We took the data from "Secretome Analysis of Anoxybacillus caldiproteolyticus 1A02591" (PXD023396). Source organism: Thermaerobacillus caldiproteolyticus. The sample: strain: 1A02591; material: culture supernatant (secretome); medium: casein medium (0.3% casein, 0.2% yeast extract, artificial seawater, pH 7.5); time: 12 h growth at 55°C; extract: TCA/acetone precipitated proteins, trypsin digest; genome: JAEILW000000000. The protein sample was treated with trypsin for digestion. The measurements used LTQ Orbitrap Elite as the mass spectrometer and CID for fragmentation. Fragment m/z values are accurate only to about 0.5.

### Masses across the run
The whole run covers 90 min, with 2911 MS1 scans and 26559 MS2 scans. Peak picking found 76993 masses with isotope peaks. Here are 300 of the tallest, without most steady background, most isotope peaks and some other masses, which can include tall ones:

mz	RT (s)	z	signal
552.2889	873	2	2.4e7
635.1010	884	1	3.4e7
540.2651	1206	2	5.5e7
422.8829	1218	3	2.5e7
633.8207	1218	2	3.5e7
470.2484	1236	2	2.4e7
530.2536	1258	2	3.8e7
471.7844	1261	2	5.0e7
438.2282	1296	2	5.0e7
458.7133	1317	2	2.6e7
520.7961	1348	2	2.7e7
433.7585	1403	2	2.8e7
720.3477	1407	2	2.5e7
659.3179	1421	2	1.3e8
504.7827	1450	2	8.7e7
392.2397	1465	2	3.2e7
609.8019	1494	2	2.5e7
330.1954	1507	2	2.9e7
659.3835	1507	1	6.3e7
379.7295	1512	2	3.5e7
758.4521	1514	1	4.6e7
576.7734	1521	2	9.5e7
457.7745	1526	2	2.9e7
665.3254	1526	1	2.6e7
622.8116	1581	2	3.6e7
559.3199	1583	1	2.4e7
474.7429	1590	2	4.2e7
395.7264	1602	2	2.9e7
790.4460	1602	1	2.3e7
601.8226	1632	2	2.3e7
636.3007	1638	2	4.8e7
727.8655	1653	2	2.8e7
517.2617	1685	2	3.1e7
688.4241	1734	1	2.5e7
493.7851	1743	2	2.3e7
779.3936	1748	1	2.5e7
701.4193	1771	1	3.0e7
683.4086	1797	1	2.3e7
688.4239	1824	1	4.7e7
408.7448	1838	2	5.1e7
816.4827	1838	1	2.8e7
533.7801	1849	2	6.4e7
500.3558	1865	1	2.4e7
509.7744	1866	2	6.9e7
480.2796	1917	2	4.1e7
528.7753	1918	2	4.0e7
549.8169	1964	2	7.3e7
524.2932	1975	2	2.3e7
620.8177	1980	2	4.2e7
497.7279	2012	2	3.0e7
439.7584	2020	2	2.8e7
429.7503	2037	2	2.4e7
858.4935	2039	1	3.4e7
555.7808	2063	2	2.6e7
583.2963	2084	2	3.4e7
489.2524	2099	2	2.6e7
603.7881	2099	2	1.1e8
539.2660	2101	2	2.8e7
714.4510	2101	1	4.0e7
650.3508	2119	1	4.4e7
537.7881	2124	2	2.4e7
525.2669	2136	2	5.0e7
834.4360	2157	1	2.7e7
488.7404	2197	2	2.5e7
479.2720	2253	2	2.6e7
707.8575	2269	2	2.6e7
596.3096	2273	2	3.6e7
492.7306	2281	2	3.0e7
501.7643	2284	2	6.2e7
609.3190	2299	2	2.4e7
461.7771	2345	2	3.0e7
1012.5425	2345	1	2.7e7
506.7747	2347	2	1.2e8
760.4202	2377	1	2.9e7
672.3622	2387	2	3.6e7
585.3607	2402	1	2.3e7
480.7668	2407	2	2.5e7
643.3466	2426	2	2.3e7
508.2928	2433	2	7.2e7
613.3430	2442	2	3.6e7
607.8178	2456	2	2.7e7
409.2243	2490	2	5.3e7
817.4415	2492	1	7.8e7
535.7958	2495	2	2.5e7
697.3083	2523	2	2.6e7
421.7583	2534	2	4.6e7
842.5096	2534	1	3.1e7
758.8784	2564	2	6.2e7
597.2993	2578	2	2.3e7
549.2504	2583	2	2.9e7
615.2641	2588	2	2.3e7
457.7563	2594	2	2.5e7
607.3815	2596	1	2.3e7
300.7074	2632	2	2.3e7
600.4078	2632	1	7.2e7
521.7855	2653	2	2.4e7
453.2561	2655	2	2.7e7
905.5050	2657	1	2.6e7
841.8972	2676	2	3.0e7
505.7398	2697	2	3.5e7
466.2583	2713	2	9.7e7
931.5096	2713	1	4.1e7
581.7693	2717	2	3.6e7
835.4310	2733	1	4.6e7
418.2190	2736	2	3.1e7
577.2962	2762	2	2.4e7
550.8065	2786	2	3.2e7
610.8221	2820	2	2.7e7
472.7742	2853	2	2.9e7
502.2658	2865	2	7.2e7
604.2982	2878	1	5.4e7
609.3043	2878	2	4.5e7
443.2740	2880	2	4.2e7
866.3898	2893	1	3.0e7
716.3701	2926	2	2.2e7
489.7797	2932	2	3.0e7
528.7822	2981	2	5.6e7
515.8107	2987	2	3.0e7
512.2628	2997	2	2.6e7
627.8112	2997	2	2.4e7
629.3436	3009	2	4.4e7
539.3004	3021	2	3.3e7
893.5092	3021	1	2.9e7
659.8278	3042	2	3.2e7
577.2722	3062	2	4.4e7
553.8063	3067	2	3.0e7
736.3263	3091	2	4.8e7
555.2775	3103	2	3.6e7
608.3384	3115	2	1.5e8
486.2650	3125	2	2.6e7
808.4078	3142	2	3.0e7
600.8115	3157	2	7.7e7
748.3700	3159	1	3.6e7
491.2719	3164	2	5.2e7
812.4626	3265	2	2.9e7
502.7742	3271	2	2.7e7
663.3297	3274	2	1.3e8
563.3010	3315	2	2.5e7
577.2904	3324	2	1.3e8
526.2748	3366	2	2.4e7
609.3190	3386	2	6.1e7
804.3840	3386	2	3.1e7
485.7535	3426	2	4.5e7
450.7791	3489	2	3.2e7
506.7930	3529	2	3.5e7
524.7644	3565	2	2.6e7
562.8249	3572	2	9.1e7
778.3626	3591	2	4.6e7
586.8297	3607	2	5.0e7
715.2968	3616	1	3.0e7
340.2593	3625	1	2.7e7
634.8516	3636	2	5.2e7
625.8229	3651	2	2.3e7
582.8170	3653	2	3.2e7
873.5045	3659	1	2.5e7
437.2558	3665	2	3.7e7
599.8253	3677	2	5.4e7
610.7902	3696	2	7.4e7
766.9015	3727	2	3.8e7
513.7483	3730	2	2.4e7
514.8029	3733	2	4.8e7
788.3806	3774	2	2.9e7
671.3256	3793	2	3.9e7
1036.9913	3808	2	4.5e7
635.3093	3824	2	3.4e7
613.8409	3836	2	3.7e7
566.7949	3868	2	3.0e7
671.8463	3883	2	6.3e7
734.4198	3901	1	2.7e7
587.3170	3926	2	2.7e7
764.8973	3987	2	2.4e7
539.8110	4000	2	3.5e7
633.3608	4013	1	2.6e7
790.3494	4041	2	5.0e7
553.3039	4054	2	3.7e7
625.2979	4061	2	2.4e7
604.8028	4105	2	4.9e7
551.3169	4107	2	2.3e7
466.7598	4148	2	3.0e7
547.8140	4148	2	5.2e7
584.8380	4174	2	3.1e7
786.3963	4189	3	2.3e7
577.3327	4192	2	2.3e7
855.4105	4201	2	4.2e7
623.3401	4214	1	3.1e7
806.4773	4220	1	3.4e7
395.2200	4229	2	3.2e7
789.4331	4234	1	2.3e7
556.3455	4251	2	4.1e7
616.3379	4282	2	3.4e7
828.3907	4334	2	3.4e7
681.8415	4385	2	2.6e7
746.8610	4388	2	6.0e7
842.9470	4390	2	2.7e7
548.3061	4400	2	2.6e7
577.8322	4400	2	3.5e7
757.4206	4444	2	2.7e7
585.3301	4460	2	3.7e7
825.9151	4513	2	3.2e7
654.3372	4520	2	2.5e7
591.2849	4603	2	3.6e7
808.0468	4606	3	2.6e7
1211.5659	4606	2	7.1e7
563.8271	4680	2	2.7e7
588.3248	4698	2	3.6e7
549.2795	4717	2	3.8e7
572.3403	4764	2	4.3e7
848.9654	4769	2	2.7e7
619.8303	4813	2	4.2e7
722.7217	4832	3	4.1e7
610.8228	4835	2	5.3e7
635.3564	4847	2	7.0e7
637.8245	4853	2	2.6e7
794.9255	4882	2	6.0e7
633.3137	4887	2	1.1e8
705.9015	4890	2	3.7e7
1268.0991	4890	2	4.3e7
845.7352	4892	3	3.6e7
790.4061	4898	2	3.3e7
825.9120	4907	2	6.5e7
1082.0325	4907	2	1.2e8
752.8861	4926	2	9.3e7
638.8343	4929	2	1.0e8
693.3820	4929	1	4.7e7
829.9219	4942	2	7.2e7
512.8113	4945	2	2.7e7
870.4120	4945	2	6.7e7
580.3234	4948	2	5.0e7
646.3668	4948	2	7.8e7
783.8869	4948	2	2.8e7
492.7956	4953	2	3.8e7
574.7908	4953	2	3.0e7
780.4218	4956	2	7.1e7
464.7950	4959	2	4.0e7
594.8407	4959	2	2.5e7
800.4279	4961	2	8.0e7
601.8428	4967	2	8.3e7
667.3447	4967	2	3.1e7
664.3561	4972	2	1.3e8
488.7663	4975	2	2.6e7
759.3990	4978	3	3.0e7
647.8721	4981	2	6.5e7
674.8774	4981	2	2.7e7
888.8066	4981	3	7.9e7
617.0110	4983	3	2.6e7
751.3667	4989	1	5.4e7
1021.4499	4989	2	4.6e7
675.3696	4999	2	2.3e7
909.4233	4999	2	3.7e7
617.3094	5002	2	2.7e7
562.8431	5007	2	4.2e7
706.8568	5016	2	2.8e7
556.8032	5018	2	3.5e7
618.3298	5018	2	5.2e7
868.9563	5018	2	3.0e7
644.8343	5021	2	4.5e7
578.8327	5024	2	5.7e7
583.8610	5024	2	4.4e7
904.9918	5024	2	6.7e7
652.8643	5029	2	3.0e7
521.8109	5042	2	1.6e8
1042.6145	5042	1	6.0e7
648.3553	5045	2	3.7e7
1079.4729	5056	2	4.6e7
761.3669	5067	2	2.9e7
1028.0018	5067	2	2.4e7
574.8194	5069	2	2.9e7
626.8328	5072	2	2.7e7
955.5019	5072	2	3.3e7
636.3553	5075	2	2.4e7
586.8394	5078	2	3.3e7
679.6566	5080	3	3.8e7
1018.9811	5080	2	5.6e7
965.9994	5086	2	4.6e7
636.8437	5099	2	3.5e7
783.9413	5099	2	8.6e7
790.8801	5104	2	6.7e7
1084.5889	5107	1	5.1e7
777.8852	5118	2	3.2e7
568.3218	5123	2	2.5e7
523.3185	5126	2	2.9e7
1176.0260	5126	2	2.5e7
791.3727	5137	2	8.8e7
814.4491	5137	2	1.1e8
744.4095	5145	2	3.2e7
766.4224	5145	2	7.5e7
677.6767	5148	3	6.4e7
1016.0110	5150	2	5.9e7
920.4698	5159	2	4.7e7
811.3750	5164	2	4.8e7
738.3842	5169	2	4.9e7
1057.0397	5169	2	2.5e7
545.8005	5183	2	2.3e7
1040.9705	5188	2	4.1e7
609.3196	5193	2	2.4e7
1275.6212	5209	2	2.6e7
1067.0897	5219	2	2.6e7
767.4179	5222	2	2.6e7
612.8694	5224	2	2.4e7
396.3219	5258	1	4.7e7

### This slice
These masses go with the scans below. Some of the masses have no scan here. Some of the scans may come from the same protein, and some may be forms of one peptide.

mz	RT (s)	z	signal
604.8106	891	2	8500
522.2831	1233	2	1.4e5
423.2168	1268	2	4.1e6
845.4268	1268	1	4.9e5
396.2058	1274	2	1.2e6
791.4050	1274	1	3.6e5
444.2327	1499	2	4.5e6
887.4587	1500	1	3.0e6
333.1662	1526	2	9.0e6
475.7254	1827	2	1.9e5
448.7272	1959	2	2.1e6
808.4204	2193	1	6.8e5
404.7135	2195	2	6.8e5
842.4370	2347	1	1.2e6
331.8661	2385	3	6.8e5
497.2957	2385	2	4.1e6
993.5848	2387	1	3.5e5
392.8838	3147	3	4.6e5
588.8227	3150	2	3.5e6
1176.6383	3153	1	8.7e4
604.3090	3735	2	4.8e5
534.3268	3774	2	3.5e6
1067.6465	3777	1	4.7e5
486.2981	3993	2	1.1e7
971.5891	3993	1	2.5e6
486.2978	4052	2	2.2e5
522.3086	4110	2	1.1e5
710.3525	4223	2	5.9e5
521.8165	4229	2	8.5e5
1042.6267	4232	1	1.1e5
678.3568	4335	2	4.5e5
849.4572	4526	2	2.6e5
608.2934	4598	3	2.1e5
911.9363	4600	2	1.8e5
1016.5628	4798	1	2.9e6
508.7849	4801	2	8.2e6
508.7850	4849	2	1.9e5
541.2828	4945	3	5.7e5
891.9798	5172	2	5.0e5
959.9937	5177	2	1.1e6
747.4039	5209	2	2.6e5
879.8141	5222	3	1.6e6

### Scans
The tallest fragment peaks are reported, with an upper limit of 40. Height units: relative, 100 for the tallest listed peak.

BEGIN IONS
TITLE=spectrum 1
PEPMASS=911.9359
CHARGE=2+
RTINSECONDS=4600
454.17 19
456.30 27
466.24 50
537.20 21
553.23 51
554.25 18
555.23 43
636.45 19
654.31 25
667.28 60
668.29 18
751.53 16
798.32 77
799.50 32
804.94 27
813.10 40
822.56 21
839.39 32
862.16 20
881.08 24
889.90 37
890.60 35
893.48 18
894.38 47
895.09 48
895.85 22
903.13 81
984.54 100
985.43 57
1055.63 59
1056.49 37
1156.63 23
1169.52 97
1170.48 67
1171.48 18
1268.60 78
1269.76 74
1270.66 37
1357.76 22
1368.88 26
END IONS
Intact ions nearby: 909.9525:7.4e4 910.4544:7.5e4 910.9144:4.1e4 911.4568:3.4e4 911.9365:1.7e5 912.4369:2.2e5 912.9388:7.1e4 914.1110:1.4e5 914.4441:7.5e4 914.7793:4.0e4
Proposed peptides:
- TPQEVVNAWMNSPGHR (0.99)
Annotation: 984.54 is y8 | 1169.52 is y10 | 903.13 is prec-18(2+) | 1268.60 is y11 | 798.32 is y7 | 1269.76 is y11 isotope | 1170.48 is y10 isotope | 667.28 is y6 | 1055.63 is y9 | 985.43 is y8 isotope | 553.23 is y5 | 466.24 is y4 | 555.23 is b5 | 813.10 is y14(2+) | 1056.49 is y9 isotope | 799.50 is y7 isotope | 839.39 is b8 | 456.30 is b4 | 654.31 is b6 | 1156.63 is b10 | 1357.76 is b12 | 537.20 is b5-18 | 636.45 is b6-18 | 668.29 is y6 isotope | 554.25 is y5 isotope

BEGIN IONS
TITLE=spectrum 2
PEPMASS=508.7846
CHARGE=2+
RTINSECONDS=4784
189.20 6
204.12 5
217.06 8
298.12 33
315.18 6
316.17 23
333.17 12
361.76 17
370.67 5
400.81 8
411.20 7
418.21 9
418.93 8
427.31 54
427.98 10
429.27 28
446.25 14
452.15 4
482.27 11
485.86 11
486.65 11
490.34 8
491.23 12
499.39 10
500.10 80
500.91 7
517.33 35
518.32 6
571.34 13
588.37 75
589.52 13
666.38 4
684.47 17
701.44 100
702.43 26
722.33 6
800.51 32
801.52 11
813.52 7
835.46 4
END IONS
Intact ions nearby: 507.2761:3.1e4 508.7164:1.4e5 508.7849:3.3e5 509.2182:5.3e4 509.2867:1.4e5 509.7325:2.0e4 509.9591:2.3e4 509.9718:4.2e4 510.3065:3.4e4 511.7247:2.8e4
Proposed peptides:
- DTVIAALEGK (0.99)
Annotation: 701.44 is y7 | 500.10 is prec-18(2+) | 588.37 is y6 | 517.33 is y5 | 298.12 is b3-18 | 800.51 is y8 | 429.27 is b4 | 702.43 is y7 isotope | 316.17 is b3 | 684.47 is b7 | 446.25 is y4 | 571.34 is b6 | 589.52 is y6 isotope | 333.17 is y3 | 482.27 is b5-18 | 801.52 is y8 isotope | 217.06 is b2 | 400.81 is y8(2+) | 411.20 is b4-18 | 813.52 is b8 | 518.32 is y5 isotope | 315.18 is y3-18 | 189.20 is a2 | 204.12 is y2 | 666.38 is b7-18

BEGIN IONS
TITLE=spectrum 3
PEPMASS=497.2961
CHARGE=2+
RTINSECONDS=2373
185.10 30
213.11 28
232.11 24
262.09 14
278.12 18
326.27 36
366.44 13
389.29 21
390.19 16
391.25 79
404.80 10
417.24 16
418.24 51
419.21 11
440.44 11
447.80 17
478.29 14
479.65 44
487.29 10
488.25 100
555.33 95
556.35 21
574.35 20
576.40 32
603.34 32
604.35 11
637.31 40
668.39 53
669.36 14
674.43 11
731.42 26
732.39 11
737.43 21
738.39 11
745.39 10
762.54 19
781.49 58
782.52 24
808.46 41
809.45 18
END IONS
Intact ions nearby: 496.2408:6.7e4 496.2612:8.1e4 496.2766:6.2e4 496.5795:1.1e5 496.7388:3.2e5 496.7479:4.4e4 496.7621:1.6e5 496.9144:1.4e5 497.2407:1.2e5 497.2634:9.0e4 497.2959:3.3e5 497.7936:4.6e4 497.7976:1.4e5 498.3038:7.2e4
Proposed peptides:
- VILLHGEGR (0.99)
Annotation: 488.25 is prec-18(2+) | 555.33 is y5 | 391.25 is y7(2+) | 781.49 is y7 | 668.39 is y6 | 418.24 is y4 | 326.27 is b3 | 576.40 is b5 | 185.10 is a2 | 213.11 is b2 | 782.52 is y7 isotope | 232.11 is y2 | 556.35 is y5 isotope | 762.54 is b7 | 278.12 is y5(2+) | 447.80 is y8(2+) | 669.36 is y6 isotope | 419.21 is y4 isotope

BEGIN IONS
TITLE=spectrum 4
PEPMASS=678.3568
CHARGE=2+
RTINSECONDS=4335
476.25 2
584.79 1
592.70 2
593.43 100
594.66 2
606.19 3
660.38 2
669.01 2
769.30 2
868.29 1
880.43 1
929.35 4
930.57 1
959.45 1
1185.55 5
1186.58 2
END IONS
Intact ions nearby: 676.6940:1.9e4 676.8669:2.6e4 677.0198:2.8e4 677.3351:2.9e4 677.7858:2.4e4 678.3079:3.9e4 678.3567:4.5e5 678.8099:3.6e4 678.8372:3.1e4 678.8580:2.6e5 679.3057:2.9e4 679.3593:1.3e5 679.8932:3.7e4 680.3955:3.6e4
Proposed peptides:
- AVPEEQLLEEAK (0.90)
Annotation: 593.43 is y10(2+) | 1185.55 is y10 | 1186.58 is y10 isotope | 476.25 is y4 | 880.43 is b8

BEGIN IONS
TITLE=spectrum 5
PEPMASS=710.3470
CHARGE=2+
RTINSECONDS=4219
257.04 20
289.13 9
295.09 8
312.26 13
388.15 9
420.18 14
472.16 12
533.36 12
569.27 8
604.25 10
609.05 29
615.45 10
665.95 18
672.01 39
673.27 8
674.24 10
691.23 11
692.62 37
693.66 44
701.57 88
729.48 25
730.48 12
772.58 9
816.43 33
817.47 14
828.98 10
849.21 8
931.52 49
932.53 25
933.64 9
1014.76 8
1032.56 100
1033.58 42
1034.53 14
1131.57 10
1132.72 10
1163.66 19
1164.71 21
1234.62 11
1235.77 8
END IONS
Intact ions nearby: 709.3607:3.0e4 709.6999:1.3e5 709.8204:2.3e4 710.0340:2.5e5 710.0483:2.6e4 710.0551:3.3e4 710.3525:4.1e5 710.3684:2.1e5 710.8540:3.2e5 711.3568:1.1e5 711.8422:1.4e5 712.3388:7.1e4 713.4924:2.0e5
Proposed peptides:
- ANAMTDSPVLMAAK (0.90)
Annotation: 1032.56 is y10 | 701.57 is prec-18(2+) | 931.52 is y9 | 1033.58 is y10 isotope | 816.43 is y8 | 932.53 is y9 isotope | 729.48 is y7 | 257.04 is b3 | 1163.66 is y11 | 665.95 is y13-18(2+) | 420.18 is y4 | 817.47 is y8 isotope | 533.36 is y5 | 730.48 is y7 isotope | 472.16 is b5-17 | 1234.62 is y12 | 691.23 is b7 | 674.24 is b7-17 | 1131.57 is b11 | 615.45 is y6-17 | 604.25 is b6 | 388.15 is b4 | 289.13 is y3 | 673.27 is b7-18 | 1235.77 is y12 isotope

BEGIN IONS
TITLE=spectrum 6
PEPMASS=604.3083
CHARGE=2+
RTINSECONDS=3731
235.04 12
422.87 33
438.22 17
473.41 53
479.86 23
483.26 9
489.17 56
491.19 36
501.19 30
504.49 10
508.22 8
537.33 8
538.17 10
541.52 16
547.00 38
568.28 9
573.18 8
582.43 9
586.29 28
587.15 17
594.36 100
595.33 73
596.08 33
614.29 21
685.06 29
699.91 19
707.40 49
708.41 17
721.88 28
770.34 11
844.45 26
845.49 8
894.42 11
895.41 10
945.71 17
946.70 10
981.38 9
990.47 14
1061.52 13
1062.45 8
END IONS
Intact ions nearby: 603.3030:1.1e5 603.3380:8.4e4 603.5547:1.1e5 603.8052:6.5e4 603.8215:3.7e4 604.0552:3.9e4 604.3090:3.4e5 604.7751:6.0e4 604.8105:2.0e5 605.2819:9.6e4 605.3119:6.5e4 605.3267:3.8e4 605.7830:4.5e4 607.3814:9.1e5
Proposed peptides:
- DFTHIGVGYAK (0.99)
Annotation: 594.36 is y6 | 473.41 is y9(2+) | 707.40 is y7 | 547.00 is y10(2+) | 422.87 is y8(2+) | 501.19 is b4 | 586.29 is a5 | 844.45 is y8 | 614.29 is b5 | 708.41 is y7 isotope | 438.22 is y4 | 990.47 is b9 | 1061.52 is b10 | 235.04 is a2 | 770.34 is b7 | 483.26 is b4-18 | 845.49 is y8 isotope | 537.33 is y5 | 1062.45 is b10 isotope

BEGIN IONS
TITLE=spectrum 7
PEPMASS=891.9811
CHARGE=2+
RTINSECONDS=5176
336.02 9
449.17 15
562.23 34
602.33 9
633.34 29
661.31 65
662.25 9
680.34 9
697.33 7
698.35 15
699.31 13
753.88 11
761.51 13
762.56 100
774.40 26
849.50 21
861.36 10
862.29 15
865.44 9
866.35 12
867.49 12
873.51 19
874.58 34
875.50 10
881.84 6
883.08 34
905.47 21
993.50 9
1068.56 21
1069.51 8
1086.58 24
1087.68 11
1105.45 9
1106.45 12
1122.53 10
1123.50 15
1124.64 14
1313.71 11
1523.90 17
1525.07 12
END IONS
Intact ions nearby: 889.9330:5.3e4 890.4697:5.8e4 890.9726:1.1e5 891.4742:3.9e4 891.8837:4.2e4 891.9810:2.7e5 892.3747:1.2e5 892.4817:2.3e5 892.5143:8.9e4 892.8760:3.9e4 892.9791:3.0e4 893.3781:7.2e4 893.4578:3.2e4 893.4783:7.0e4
Proposed peptides:
- MQPINIQEVQTVLNR (0.90)
Annotation: 762.56 is y13(2+) | 883.08 is prec-18(2+) | 1086.58 is y9 | 1068.56 is y9-18 | 1523.90 is y13 | 1525.07 is y13 isotope | 1087.68 is y9 isotope | 1313.71 is y11 | 602.33 is y5 | 680.34 is b6-17 | 697.33 is b6

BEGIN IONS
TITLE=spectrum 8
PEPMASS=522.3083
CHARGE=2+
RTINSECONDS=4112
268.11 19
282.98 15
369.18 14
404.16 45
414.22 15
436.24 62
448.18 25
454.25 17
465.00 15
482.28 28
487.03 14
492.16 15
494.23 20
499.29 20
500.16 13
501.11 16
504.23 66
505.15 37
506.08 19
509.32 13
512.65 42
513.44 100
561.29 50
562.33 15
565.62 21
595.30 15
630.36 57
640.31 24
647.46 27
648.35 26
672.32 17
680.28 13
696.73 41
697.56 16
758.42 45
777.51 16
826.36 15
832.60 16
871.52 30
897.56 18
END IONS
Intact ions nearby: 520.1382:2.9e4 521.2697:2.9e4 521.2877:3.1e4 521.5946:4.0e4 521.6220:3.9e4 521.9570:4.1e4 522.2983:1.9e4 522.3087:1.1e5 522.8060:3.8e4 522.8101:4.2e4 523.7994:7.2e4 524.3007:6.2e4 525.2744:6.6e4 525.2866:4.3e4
Proposed peptides:
- ATLQLLN(+0.98)AAK (0.95)
Annotation: 513.44 is prec-18(2+) | 436.24 is y8(2+) | 630.36 is y6 | 404.16 is y4 | 758.42 is y7 | 871.52 is y8 | 640.31 is b6 | 499.29 is a5 or y5-18 | 268.11 is b3-18 | 897.56 is b9 | 826.36 is b8 | 414.22 is b4 | 487.03 is y9(2+) | 509.32 is b5-18

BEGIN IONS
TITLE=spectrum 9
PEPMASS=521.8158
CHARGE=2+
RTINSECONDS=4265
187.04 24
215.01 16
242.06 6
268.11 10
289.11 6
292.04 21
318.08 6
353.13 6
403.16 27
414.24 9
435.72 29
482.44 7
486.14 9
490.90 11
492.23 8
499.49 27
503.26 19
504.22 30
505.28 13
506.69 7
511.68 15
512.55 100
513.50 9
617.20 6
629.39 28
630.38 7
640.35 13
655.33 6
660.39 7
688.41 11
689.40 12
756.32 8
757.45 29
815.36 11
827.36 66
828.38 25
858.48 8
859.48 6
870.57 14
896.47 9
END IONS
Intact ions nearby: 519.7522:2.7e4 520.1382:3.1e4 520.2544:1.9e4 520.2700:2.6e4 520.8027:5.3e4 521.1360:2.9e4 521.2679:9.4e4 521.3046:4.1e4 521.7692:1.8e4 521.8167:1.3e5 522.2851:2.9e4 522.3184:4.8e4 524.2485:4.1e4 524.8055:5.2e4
Proposed peptides:
- ATLQLLNAAK (0.99)
Annotation: 512.55 is prec-18(2+) | 435.72 is y8(2+) | 757.45 is y7 | 629.39 is y6 | 403.16 is y4 | 870.57 is y8 | 640.35 is b6 | 268.11 is b3-18 | 896.47 is b9 | 414.24 is b4 | 630.38 is y6 isotope | 289.11 is y3

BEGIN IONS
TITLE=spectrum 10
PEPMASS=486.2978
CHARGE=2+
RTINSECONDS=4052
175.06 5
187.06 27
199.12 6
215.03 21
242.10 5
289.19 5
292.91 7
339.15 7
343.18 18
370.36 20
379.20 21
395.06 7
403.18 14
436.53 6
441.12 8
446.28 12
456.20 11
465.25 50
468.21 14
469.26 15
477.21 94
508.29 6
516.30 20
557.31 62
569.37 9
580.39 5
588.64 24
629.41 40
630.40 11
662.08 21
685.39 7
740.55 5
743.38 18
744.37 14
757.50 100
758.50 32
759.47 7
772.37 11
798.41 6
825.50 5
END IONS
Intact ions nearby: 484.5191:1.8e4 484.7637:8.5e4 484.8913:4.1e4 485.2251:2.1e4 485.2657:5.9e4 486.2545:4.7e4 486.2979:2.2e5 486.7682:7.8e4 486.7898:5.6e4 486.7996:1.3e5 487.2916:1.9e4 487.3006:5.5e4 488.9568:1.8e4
Relative to scan 9, the neutral mass is about 71.04 Da lighter. Shared peaks include that scan's y3, y4, y6 and y7. Moved by the same mass: that scan's b4 to 343.18 (b3 here), b6 to 569.37 (b5 here), b9 to 825.50 (b8 here).
Proposed peptides:
- TLQLLNAAK (0.99)
Annotation: 757.50 is y7 | 477.21 is prec-18(2+) | 629.41 is y6 | 758.50 is y7 isotope | 187.06 is a2 | 215.03 is b2 | 379.20 is y7(2+) | 516.30 is y5 | 343.18 is b3 | 403.18 is y4 | 456.20 is b4 | 630.40 is y6 isotope | 569.37 is b5 | 289.19 is y3 | 740.55 is y7-17 | 825.50 is b8

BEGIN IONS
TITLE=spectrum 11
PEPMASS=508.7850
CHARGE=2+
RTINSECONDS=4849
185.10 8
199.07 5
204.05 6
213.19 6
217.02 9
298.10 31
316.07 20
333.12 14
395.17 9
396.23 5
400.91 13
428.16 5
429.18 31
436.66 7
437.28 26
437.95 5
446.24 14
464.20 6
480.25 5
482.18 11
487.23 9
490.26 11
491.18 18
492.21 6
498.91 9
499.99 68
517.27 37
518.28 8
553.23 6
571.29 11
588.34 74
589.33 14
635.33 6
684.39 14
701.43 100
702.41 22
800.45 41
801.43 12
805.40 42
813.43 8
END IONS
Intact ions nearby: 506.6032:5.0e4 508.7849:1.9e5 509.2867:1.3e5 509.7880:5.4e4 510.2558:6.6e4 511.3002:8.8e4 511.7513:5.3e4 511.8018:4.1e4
The same precursor as scan 2. Recurring here: that scan's y2, y3, y4, y5, y6, y7, y8 and y8(2+).
Proposed peptides:
- DTVIAALEGK (0.99)
Annotation: 701.43 is y7 | 588.34 is y6 | 499.99 is prec-18(2+) | 800.45 is y8 | 517.27 is y5 | 429.18 is b4 | 298.10 is b3-18 | 702.41 is y7 isotope | 316.07 is b3 | 589.33 is y6 isotope | 333.12 is y3 | 446.24 is y4 | 684.39 is b7 | 400.91 is y8(2+) | 801.43 is y8 isotope | 482.18 is b5-18 | 571.29 is b6 | 217.02 is b2 | 813.43 is b8 | 518.28 is y5 isotope | 204.05 is y2 | 553.23 is b6-18 | 199.07 is b2-18 | 428.16 is y4-18

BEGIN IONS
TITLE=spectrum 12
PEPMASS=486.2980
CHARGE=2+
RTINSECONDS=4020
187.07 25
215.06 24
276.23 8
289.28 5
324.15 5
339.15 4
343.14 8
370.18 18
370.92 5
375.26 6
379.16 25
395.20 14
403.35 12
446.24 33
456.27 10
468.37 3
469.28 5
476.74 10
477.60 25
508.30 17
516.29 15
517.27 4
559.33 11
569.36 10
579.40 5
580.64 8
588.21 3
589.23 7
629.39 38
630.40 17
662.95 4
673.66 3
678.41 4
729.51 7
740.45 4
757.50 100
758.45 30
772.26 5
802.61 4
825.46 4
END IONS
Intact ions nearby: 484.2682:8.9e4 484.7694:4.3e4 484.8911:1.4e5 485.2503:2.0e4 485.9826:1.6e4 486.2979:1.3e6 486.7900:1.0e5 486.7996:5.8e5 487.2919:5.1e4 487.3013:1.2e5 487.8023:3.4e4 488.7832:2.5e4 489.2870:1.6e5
Same precursor as scan 10. The peaks in common include scan 10's b5, b8, y3, y4, y5, y6, y7 and y7(2+).
Proposed peptides:
- TLQLLNAAK (0.99)
Annotation: 757.50 is y7 | 629.39 is y6 | 758.45 is y7 isotope | 379.16 is y7(2+) | 187.07 is a2 | 477.60 is prec-18(2+) | 215.06 is b2 | 630.40 is y6 isotope | 516.29 is y5 | 403.35 is y4 | 456.27 is b4 | 569.36 is b5 | 343.14 is b3 | 289.28 is y3 | 740.45 is y7-17 | 517.27 is y5 isotope | 825.46 is b8

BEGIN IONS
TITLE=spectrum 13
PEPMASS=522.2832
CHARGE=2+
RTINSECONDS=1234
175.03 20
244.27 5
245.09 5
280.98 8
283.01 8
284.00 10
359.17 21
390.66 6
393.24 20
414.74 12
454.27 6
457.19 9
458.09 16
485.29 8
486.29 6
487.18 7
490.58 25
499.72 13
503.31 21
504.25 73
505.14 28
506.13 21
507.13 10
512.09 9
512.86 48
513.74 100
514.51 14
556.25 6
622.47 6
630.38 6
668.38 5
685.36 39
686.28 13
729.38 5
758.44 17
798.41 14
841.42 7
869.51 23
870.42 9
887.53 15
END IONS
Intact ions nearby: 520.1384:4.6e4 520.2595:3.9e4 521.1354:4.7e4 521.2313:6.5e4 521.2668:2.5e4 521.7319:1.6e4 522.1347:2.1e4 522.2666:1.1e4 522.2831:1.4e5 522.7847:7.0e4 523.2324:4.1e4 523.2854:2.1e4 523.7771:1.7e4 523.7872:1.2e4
Proposed peptides:
- REQAAELAR (0.99)
Annotation: 513.74 is prec-18(2+) | 685.36 is b6 | 869.51 is b8 | 359.17 is y3 | 175.03 is y1 | 758.44 is y7 | 887.53 is y8 | 798.41 is b7 | 686.28 is b6 isotope | 485.29 is b4 | 841.42 is a8 | 556.25 is b5 | 630.38 is y6 | 668.38 is b6-17

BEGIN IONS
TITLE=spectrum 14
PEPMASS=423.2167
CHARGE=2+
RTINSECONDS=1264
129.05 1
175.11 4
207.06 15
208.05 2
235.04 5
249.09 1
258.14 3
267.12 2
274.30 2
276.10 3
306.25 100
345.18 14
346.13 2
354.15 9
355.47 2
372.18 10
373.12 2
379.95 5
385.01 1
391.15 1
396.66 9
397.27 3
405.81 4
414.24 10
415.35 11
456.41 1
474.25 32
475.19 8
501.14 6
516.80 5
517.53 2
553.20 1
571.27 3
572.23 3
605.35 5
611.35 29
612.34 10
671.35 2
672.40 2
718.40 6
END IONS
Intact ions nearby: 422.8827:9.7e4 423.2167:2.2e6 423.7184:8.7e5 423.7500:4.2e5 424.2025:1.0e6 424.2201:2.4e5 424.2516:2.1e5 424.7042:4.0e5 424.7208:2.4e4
Proposed peptides:
- SFHEAVR (0.99)
Annotation: 306.25 is y5(2+) | 474.25 is y4 | 611.35 is y5 | 207.06 is a2 | 345.18 is y3 | 372.18 is b3 | 414.24 is prec-18(2+) | 612.34 is y5 isotope | 354.15 is b3-18 | 475.19 is y4 isotope | 501.14 is b4 | 235.04 is b2 | 175.11 is y1 | 572.23 is b5 | 671.35 is b6 | 274.30 is y2 | 373.12 is b3 isotope

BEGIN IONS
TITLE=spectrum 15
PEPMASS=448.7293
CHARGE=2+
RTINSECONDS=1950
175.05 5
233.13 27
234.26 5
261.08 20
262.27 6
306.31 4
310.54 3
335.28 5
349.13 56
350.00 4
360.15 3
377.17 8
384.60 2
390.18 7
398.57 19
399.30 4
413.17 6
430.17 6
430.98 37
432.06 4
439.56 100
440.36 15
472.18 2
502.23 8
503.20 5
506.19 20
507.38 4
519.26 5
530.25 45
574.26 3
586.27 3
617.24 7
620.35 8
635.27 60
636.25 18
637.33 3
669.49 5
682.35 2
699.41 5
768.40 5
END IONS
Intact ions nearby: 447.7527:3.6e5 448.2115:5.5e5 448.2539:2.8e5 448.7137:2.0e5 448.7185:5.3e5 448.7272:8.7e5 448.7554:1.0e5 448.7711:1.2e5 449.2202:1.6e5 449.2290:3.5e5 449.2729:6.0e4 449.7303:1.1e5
Proposed peptides:
- EFTAVSSR (0.75)
Annotation: 439.56 is prec-18(2+) | 635.27 is b6 | 349.13 is y3 | 530.25 is b5-18 | 636.25 is b6 isotope | 620.35 is y6 | 502.23 is y5-17 | 617.24 is b6-18 | 430.17 is y4-18 | 519.26 is y5 | 175.05 is y1 | 360.15 is b3-18

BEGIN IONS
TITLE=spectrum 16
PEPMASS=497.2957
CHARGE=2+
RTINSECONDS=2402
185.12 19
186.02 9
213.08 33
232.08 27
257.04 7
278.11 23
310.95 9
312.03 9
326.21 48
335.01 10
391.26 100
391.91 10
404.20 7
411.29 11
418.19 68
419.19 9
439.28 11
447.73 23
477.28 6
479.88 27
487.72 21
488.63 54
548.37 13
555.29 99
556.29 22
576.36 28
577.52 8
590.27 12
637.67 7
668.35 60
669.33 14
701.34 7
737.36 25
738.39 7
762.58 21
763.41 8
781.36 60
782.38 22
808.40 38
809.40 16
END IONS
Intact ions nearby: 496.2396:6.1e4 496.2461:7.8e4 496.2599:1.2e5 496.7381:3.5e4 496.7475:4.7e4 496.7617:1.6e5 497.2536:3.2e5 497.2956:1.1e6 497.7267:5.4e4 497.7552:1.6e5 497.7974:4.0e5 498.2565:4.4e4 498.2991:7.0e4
The same precursor as scan 3 and at about the same time. Shared peaks include scan 3's y2, y4, y5, y5(2+), y6, y7, y7(2+) and y8(2+).
Proposed peptides:
- VILLHGEGR (0.99)
Annotation: 391.26 is y7(2+) | 555.29 is y5 | 418.19 is y4 | 781.36 is y7 | 668.35 is y6 | 488.63 is prec-18(2+) | 326.21 is b3 | 213.08 is b2 | 576.36 is b5 | 232.08 is y2 | 447.73 is y8(2+) | 278.11 is y5(2+) | 556.29 is y5 isotope | 782.38 is y7 isotope | 185.12 is a2 | 669.33 is y6 isotope | 548.37 is a5 | 439.28 is b4 | 411.29 is a4 | 419.19 is y4 isotope | 577.52 is b5 isotope

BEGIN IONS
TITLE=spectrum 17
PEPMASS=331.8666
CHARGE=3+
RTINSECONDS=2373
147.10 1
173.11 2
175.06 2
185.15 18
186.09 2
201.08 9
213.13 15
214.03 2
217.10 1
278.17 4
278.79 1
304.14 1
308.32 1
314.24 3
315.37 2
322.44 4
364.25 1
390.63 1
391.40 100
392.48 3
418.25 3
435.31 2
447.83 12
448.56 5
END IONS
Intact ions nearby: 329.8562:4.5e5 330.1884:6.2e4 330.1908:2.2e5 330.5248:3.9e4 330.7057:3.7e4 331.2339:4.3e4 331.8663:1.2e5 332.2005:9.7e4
Same neutral mass as scan 3, at another charge and at about the same time. The peaks in common include scan 3's b2, y4, y5(2+), y7(2+) and y8(2+).
Proposed peptides:
- VILLHGEGR (0.95)
Annotation: 391.40 is y7(2+) | 185.15 is a2 | 213.13 is b2 | 447.83 is y8(2+) | 201.08 is y4-17(2+) or y4-18(2+) | 278.17 is y5(2+) | 418.25 is y4

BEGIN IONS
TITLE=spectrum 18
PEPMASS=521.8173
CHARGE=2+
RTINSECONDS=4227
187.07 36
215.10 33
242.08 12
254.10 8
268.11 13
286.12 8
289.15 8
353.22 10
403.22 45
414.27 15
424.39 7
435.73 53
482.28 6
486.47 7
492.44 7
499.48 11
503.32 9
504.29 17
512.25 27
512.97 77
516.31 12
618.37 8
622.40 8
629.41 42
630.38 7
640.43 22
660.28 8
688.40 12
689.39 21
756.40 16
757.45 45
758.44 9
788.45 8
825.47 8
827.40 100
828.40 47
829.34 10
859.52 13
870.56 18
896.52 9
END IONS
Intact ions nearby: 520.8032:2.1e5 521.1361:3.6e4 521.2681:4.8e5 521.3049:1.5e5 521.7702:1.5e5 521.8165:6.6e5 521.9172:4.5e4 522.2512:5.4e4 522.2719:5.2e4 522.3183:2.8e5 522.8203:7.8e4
Same precursor as scan 9. Recurring here: scan 9's b6, b9, y3, y4, y6, y7, y8 and y8(2+).
Proposed peptides:
- ATLQLLNAAK (0.99)
Annotation: 512.97 is prec-18(2+) | 435.73 is y8(2+) | 757.45 is y7 | 403.22 is y4 | 629.41 is y6 | 640.43 is b6 | 870.56 is y8 | 414.27 is b4 | 268.11 is b3-18 | 516.31 is y5 | 758.44 is y7 isotope | 896.52 is b9 | 825.47 is b8 | 289.15 is y3 | 286.12 is b3 | 622.40 is b6-18 | 486.47 is y9(2+) | 630.38 is y6 isotope

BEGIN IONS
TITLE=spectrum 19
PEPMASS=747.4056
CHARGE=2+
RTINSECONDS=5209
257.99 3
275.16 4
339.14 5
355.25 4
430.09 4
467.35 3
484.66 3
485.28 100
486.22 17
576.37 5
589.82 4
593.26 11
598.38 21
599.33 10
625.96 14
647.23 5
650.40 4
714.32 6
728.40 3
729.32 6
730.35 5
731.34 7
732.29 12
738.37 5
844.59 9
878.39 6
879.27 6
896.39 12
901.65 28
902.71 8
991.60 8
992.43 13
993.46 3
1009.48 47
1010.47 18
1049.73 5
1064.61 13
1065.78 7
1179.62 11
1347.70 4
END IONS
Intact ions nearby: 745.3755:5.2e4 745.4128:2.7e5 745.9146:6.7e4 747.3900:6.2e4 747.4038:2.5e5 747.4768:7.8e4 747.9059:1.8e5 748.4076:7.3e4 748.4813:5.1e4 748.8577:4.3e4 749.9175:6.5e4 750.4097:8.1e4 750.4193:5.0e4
Proposed peptides:
- SNLDYGVFLPIQK (0.99)
Annotation: 485.28 is y4 | 1009.48 is b9 | 901.65 is y8 | 598.38 is y5 | 1010.47 is b9 isotope | 486.22 is y4 isotope | 1064.61 is y9 | 992.43 is b9-17 | 732.29 is b7-17 | 896.39 is b8 | 593.26 is b5 | 1179.62 is y10 | 599.33 is y5 isotope | 844.59 is y7 | 902.71 is y8 isotope | 991.60 is b9-18 | 731.34 is b7-18 | 1065.78 is y9 isotope | 879.27 is b8-17 | 878.39 is b8-18 | 738.37 is prec-18(2+) | 1347.70 is b12 | 275.16 is y2 | 650.40 is b6 | 430.09 is b4 | 467.35 is y4-18 | 728.40 is y6-17 | 993.46 is b9-17 isotope

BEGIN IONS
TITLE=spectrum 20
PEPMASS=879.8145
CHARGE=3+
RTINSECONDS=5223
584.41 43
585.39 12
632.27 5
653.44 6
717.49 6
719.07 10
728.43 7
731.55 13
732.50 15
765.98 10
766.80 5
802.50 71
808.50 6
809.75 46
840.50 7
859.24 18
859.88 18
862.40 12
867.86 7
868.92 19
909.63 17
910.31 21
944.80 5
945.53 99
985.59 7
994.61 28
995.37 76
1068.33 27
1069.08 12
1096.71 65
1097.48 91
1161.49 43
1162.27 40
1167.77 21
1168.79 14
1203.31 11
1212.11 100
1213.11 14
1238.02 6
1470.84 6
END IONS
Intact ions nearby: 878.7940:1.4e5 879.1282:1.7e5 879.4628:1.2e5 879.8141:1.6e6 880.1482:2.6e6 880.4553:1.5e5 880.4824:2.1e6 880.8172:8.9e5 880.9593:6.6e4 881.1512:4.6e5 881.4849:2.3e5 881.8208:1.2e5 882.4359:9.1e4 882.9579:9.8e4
Proposed peptides:
- TNTEGFVATVSLLHPPANALSSAVLK (0.99)
Annotation: 1212.11 is y24(2+) | 945.53 is y19(2+) | 1096.71 is y22(2+) | 809.75 is y16(2+) | 584.41 is y12(2+) | 1161.49 is y23(2+) | 994.61 is y20(2+) | 1068.33 is y21(2+) | 1167.77 is y12 | 868.92 is b17(2+) | 859.24 is y17(2+) | 859.88 is b17-18(2+) or b17-17(2+) | 909.63 is y18(2+) | 1168.79 is y12 isotope | 765.98 is y15(2+) | 985.59 is y20-18(2+) | 808.50 is y24(3+) | 1470.84 is b14 | 717.49 is y7 | 632.27 is b6-18

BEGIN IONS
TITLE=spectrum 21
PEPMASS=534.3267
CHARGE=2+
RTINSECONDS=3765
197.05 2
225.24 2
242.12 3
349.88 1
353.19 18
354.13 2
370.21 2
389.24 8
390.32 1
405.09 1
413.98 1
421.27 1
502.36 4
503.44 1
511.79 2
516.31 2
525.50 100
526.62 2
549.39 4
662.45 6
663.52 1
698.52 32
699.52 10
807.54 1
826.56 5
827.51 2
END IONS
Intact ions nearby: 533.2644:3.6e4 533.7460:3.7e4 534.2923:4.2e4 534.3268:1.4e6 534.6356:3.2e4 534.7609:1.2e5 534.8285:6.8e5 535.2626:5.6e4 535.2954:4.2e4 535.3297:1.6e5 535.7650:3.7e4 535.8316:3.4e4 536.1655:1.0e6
Proposed peptides:
- QLQPVIIEK (0.99)
Annotation: 525.50 is prec-18(2+) | 698.52 is y6 | 353.19 is b3-17 | 699.52 is y6 isotope | 389.24 is y3 | 662.45 is b6-17 | 826.56 is y7 | 502.36 is y4 | 549.39 is b5-17 | 242.12 is b2 | 370.21 is b3 | 354.13 is b3-17 isotope | 225.24 is b2-17 | 827.51 is y7 isotope | 663.52 is b6-17 isotope | 503.44 is y4 isotope | 390.32 is y3 isotope

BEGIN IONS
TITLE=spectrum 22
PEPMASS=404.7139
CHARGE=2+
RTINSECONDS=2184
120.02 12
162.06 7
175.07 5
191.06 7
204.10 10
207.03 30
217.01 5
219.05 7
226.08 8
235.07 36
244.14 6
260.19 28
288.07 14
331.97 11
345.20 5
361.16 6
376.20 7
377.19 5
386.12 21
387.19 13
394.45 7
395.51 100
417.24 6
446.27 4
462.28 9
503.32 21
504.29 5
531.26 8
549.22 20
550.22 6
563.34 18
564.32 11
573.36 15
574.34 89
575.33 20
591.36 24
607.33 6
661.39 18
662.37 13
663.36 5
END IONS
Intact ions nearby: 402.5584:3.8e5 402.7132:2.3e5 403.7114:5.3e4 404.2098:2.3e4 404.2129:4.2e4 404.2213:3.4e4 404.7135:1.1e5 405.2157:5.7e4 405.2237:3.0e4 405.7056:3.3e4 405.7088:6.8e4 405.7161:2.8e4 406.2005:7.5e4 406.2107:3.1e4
Proposed peptides:
- FSAGADIK (0.95)
Annotation: 395.51 is prec-18(2+) | 574.34 is y6 | 235.07 is b2 | 207.03 is a2 | 260.19 is y2 | 503.32 is y5 | 549.22 is b6 | 575.33 is y6 isotope | 661.39 is y7 | 288.07 is b3-18 | 662.37 is b7 | 531.26 is b6-18 | 417.24 is b5-17 | 550.22 is b6 isotope | 345.20 is b4-18 | 504.29 is y5 isotope | 663.36 is b7 isotope | 217.01 is b2-18 | 446.27 is y4

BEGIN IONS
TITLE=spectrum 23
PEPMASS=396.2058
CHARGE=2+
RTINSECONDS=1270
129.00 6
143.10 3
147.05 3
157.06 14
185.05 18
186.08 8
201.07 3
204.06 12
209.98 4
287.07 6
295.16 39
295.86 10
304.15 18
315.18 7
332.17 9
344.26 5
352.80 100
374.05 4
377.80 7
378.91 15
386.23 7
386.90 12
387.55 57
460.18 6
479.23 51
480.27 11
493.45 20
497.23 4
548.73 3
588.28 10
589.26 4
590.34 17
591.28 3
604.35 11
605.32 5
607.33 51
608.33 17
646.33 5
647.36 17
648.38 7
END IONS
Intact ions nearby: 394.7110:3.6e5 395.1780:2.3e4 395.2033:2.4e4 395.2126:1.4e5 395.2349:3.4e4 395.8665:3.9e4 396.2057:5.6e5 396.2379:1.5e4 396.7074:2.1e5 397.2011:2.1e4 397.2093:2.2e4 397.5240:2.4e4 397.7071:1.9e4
Proposed peptides:
- SPQFQGK (0.99)
Annotation: 352.80 is y6(2+) | 387.55 is prec-18(2+) | 479.23 is y4 | 607.33 is y5 | 295.16 is b3-18 | 304.15 is y5(2+) | 185.05 is b2 | 608.33 is y5 isotope | 590.34 is y5-17 | 157.06 is a2 | 204.06 is y2 | 480.27 is y4 isotope | 588.28 is b5 | 332.17 is y3 | 315.18 is y3-17 | 460.18 is b4 | 129.00 is y1-18 | 147.05 is y1 | 591.28 is y5-17 isotope

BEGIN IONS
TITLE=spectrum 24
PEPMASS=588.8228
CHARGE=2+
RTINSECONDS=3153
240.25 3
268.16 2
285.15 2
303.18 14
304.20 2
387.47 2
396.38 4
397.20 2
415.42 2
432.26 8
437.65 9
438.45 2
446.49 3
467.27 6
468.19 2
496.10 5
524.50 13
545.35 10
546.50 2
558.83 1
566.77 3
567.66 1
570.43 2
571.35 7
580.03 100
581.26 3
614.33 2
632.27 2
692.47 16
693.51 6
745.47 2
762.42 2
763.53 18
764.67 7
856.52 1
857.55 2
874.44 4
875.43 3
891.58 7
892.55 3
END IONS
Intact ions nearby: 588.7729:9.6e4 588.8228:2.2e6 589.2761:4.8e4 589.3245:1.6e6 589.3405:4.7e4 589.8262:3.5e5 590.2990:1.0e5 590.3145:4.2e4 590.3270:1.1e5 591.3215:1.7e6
Proposed peptides:
- EGVQAFIEKR (0.99)
Annotation: 580.03 is prec-18(2+) | 763.53 is y6 | 692.47 is y5 | 303.18 is y2 | 524.50 is y9(2+) | 545.35 is y4 | 432.26 is y3 | 764.67 is y6 isotope | 891.58 is y7 | 467.27 is b5-18 | 693.51 is y5 isotope | 446.49 is y7(2+) | 892.55 is y7 isotope | 614.33 is b6-18 | 268.16 is b3-18 | 546.50 is y4 isotope | 632.27 is b6

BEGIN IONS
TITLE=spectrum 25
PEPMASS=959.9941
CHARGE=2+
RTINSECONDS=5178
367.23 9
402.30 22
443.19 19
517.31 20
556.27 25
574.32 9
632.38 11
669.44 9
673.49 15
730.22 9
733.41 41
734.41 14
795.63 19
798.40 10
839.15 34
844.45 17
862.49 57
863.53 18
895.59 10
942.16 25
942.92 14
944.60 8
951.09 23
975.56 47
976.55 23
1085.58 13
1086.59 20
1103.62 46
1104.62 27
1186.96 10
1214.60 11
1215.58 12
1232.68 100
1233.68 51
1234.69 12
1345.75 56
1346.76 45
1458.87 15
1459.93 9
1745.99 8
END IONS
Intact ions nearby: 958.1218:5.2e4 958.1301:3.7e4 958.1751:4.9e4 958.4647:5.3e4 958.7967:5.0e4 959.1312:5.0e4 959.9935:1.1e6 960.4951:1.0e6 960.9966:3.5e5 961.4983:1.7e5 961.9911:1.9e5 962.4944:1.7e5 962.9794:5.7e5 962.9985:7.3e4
Proposed peptides:
- ELSMLLEQLETDDKVR (0.99)
Annotation: 1232.68 is y10 | 862.49 is y7 | 1345.75 is y11 | 1233.68 is y10 isotope | 975.56 is y8 | 1103.62 is y9 | 1346.76 is y11 isotope | 733.41 is y6 | 839.15 is y14(2+) | 1104.62 is y9 isotope | 556.27 is b5-18 | 951.09 is prec-18(2+) | 976.55 is y8 isotope | 402.30 is y3 | 1086.59 is y9-17 | 517.31 is y4 | 795.63 is y13(2+) | 443.19 is b4-18 | 863.53 is y7 isotope | 844.45 is y7-18 | 1458.87 is y12 | 673.49 is y11(2+) | 734.41 is y6 isotope | 1085.58 is y9-18 | 1215.58 is y10-17 | 632.38 is y5 | 1214.60 is y10-18 | 895.59 is y15(2+) | 798.40 is b7-18 | 574.32 is b5 | 1459.93 is y12 isotope | 669.44 is b6-18 | 730.22 is y12(2+) | 944.60 is b8

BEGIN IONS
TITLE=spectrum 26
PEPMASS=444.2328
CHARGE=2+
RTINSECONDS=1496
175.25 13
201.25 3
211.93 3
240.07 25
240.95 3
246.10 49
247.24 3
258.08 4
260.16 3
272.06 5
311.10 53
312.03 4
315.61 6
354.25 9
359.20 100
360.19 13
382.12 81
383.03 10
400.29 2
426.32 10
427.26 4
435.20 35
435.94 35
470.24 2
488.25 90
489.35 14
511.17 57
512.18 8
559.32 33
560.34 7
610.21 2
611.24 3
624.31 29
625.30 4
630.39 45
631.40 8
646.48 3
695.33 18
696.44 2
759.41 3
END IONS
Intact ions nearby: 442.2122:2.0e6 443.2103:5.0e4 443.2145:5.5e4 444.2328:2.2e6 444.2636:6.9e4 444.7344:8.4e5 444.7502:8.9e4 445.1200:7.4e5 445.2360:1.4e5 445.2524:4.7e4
Relative to scan 13, this peptide measures about 156.10 Da lighter. Shared peaks include that scan's y1, y3 and y6. Moved by the same mass: scan 13's b5 to 400.29 (b4 here).
Proposed peptides:
- EQAAELAR (0.99)
Annotation: 359.20 is y3 | 488.25 is y4 | 382.12 is b4-18 | 511.17 is b5-18 | 311.10 is b3-18 | 246.10 is y2 | 630.39 is y6 | 435.20 is prec-18(2+) | 559.32 is y5 | 624.31 is b6-18 | 240.07 is b2-18 | 695.33 is b7-18 | 489.35 is y4 isotope | 175.25 is y1 | 360.19 is y3 isotope | 383.03 is b4-18 isotope | 631.40 is y6 isotope | 560.34 is y5 isotope | 315.61 is y6(2+) | 258.08 is b2 | 470.24 is y4-18 | 400.29 is b4

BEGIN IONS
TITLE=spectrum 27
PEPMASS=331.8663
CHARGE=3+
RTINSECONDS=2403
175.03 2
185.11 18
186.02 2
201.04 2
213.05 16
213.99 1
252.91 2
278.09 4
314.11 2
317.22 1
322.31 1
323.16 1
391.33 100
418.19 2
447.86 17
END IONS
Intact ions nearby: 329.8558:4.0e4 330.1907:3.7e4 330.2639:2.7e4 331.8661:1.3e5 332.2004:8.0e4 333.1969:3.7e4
Same neutral mass as scan 16, at another charge and at about the same time. Recurring here: that scan's b2, y4, y5(2+), y7(2+) and y8(2+).
Proposed peptides:
- VILLHGEGR (0.99)
Annotation: 391.33 is y7(2+) | 185.11 is a2 | 447.86 is y8(2+) | 213.05 is b2 | 278.09 is y5(2+) | 418.19 is y4

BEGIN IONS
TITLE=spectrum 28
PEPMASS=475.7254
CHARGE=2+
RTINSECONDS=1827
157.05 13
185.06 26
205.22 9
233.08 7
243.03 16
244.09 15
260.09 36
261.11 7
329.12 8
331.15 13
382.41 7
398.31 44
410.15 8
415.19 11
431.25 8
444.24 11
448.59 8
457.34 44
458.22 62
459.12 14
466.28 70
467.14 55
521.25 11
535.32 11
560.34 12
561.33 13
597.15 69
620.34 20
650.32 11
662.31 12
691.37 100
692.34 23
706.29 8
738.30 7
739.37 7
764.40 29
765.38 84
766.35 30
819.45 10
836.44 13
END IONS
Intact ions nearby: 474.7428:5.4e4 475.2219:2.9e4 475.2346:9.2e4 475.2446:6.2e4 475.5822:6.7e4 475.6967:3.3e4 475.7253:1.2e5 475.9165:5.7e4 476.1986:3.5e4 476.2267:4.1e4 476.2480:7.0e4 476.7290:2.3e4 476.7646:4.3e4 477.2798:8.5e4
Proposed peptides:
- MQAVENMK (0.98)
Annotation: 691.37 is y6 | 466.28 is prec-18(2+) | 260.09 is b2 | 692.34 is y6 isotope | 620.34 is y5 | 243.03 is b2-17 | 331.15 is b3 | 521.25 is y4 | 819.45 is y7 | 410.15 is y7(2+)

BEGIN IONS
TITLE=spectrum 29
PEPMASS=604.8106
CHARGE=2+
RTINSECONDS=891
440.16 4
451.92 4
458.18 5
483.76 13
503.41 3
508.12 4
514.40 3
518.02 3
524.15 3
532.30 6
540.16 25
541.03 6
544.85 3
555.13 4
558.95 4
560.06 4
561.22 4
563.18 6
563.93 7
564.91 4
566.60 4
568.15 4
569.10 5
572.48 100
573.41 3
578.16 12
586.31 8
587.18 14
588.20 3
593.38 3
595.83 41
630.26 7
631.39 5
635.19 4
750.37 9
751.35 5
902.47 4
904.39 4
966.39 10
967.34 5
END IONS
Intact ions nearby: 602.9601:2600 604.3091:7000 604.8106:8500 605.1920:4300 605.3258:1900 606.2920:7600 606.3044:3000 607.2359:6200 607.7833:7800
Proposed peptides: not identified

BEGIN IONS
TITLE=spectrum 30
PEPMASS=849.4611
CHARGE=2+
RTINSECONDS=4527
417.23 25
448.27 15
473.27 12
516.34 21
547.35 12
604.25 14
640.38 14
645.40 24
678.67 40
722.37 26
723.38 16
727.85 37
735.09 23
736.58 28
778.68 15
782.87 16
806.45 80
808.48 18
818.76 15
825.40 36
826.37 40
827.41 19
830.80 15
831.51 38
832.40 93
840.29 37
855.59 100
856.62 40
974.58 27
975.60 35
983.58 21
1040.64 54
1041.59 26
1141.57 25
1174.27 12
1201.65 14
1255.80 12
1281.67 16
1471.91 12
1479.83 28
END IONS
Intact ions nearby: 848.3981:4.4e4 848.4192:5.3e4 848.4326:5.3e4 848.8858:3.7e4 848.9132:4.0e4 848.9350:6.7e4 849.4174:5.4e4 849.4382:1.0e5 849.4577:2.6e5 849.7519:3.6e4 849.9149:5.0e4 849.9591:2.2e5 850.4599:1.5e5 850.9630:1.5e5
Proposed peptides:
- ILSENTGQPIEVIER (0.99)
Annotation: 855.59 is y7 | 1040.64 is y9 | 856.62 is y7 isotope | 840.29 is prec-18(2+) | 825.40 is b8-18 | 736.58 is y13(2+) | 1041.59 is y9 isotope | 417.23 is y3 | 1141.57 is y10 | 645.40 is y5 | 983.58 is y8 | 516.34 is y4 | 1281.67 is b12 | 640.38 is b6-18 | 1255.80 is y11 | 1471.91 is y13

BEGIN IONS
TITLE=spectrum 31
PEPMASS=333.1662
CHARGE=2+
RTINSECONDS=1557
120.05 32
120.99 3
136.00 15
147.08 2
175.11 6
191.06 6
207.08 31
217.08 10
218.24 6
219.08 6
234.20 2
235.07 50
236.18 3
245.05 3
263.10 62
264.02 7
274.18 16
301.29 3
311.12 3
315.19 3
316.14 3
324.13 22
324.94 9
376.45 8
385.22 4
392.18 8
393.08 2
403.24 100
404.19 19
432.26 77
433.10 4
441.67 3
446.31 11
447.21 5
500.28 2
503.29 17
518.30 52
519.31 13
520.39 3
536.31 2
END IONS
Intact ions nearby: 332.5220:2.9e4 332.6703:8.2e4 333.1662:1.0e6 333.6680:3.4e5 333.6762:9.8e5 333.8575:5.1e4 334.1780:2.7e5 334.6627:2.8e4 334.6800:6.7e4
Proposed peptides: no peptide assigned

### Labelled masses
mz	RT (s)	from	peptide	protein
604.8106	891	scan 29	no label	-
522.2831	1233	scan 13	REQAAELAR	Enoyl-CoA hydratase (A0A7V9Z4D7)
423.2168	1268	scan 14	SFHEAVR	Enoyl-CoA hydratase (A0A7V9Z4D7)
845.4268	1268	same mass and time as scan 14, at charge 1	SFHEAVR	Enoyl-CoA hydratase (A0A7V9Z4D7)
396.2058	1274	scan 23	SPQFQGK	Enoyl-CoA hydratase (A0A7V9Z4D7)
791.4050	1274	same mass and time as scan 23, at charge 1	SPQFQGK	Enoyl-CoA hydratase (A0A7V9Z4D7)
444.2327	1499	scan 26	EQAAELAR	Enoyl-CoA hydratase (A0A7V9Z4D7)
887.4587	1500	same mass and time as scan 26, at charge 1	EQAAELAR	Enoyl-CoA hydratase (A0A7V9Z4D7)
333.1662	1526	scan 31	no label	-
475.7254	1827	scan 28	MQAVENMK	Aminotransferase (A0A7W0C0U2)
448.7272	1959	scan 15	EFTAVSSR (uncertain)	Enoyl-CoA hydratase (A0A7V9Z4D7), if the peptide is right
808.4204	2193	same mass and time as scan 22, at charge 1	FSAGADIK	Enoyl-CoA hydratase (A0A7V9Z4D7)
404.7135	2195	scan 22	FSAGADIK	Enoyl-CoA hydratase (A0A7V9Z4D7)
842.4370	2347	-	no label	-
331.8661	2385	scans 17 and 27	VILLHGEGR	Enoyl-CoA hydratase (A0A7V9Z4D7)
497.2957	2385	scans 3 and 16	VILLHGEGR	Enoyl-CoA hydratase (A0A7V9Z4D7)
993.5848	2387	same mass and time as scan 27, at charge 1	VILLHGEGR	Enoyl-CoA hydratase (A0A7V9Z4D7)
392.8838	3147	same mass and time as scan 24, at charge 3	EGVQAFIEKR	Enoyl-CoA hydratase (A0A7V9Z4D7)
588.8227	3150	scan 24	EGVQAFIEKR	Enoyl-CoA hydratase (A0A7V9Z4D7)
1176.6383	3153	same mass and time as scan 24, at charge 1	EGVQAFIEKR	Enoyl-CoA hydratase (A0A7V9Z4D7)
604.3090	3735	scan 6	DFTHIGVGYAK	Putative YkwD family protein/spore coat assembly protein SafA (A0A7V9Z4Y2)
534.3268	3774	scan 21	QLQPVIIEK	Dipicolinate synthase subunit B (A0A7W0BZB1)
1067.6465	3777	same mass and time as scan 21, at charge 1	QLQPVIIEK	Dipicolinate synthase subunit B (A0A7W0BZB1)
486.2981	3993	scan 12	TLQLLNAAK	Enoyl-CoA hydratase (A0A7V9Z4D7)
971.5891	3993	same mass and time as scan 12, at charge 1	TLQLLNAAK	Enoyl-CoA hydratase (A0A7V9Z4D7)
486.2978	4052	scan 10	TLQLLNAAK	Enoyl-CoA hydratase (A0A7V9Z4D7)
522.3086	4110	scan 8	ATLQLLN(+0.98)AAK	Enoyl-CoA hydratase (A0A7V9Z4D7)
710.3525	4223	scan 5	ANAMTDSPVLMAAK	Dipicolinate synthase subunit B (A0A7W0BZB1)
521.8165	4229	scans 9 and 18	ATLQLLNAAK	Enoyl-CoA hydratase (A0A7V9Z4D7)
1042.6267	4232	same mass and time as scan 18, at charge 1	ATLQLLNAAK	Enoyl-CoA hydratase (A0A7V9Z4D7)
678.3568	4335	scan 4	AVPEEQLLEEAK	Enoyl-CoA hydratase (A0A7V9Z4D7)
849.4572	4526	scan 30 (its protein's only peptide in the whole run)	ILSENTGQPIEVIER	clpP (rests on one peptide)
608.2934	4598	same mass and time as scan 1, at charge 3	TPQEVVNAWMNSPGHR	Putative YkwD family protein/spore coat assembly protein SafA (A0A7V9Z4Y2)
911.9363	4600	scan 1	TPQEVVNAWMNSPGHR	Putative YkwD family protein/spore coat assembly protein SafA (A0A7V9Z4Y2)
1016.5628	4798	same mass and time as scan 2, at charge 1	DTVIAALEGK	Dipicolinate synthase subunit B (A0A7W0BZB1)
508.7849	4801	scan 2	DTVIAALEGK	Dipicolinate synthase subunit B (A0A7W0BZB1)
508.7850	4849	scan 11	DTVIAALEGK	Dipicolinate synthase subunit B (A0A7W0BZB1)
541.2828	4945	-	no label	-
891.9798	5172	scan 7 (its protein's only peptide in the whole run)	MQPINIQEVQTVLNR	DUF1806 domain-containing protein (A0A7W0BZW1) (rests on one peptide)
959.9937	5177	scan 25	ELSMLLEQLETDDKVR	Enoyl-CoA hydratase (A0A7V9Z4D7)
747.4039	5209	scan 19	SNLDYGVFLPIQK	Aminotransferase (A0A7W0C0U2)
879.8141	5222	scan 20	TNTEGFVATVSLLHPPANALSSAVLK	Enoyl-CoA hydratase (A0A7V9Z4D7)

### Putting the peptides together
- Scans 1 and 6: 2 peptides of Putative YkwD family protein/spore coat assembly protein SafA (HNR31_000885, A0A7V9Z4Y2, Thermaerobacillus caldiproteolyticus). These scans cover residues 160-175 and 182-192 of its 207 residues.
- Scans 2, 5, 11 and 21: 3 peptides of Dipicolinate synthase subunit B (HNR31_000709, A0A7W0BZB1, Thermaerobacillus caldiproteolyticus). These scans cover residues 102-115 and 176-194 of its 199 residues.
- Scans 3, 4, 8, 9, 10, 12, 13, 14, 16, 17, 18, 20, 22, 23, 24, 25, 26 and 27: 12 peptides of Enoyl-CoA hydratase (HNR31_000487, A0A7V9Z4D7, Thermaerobacillus caldiproteolyticus). These scans cover residues 6-56, 58-65, 73-81, 179-190, 206-215, 218-224 and 241-257 of its 257 residues. Scan 15 may belong here too.
- Scans 19 and 28: 2 peptides of Aminotransferase (HNR31_002683, A0A7W0C0U2, Thermaerobacillus caldiproteolyticus). These scans cover residues 264-276 and 374-381 of its 388 residues.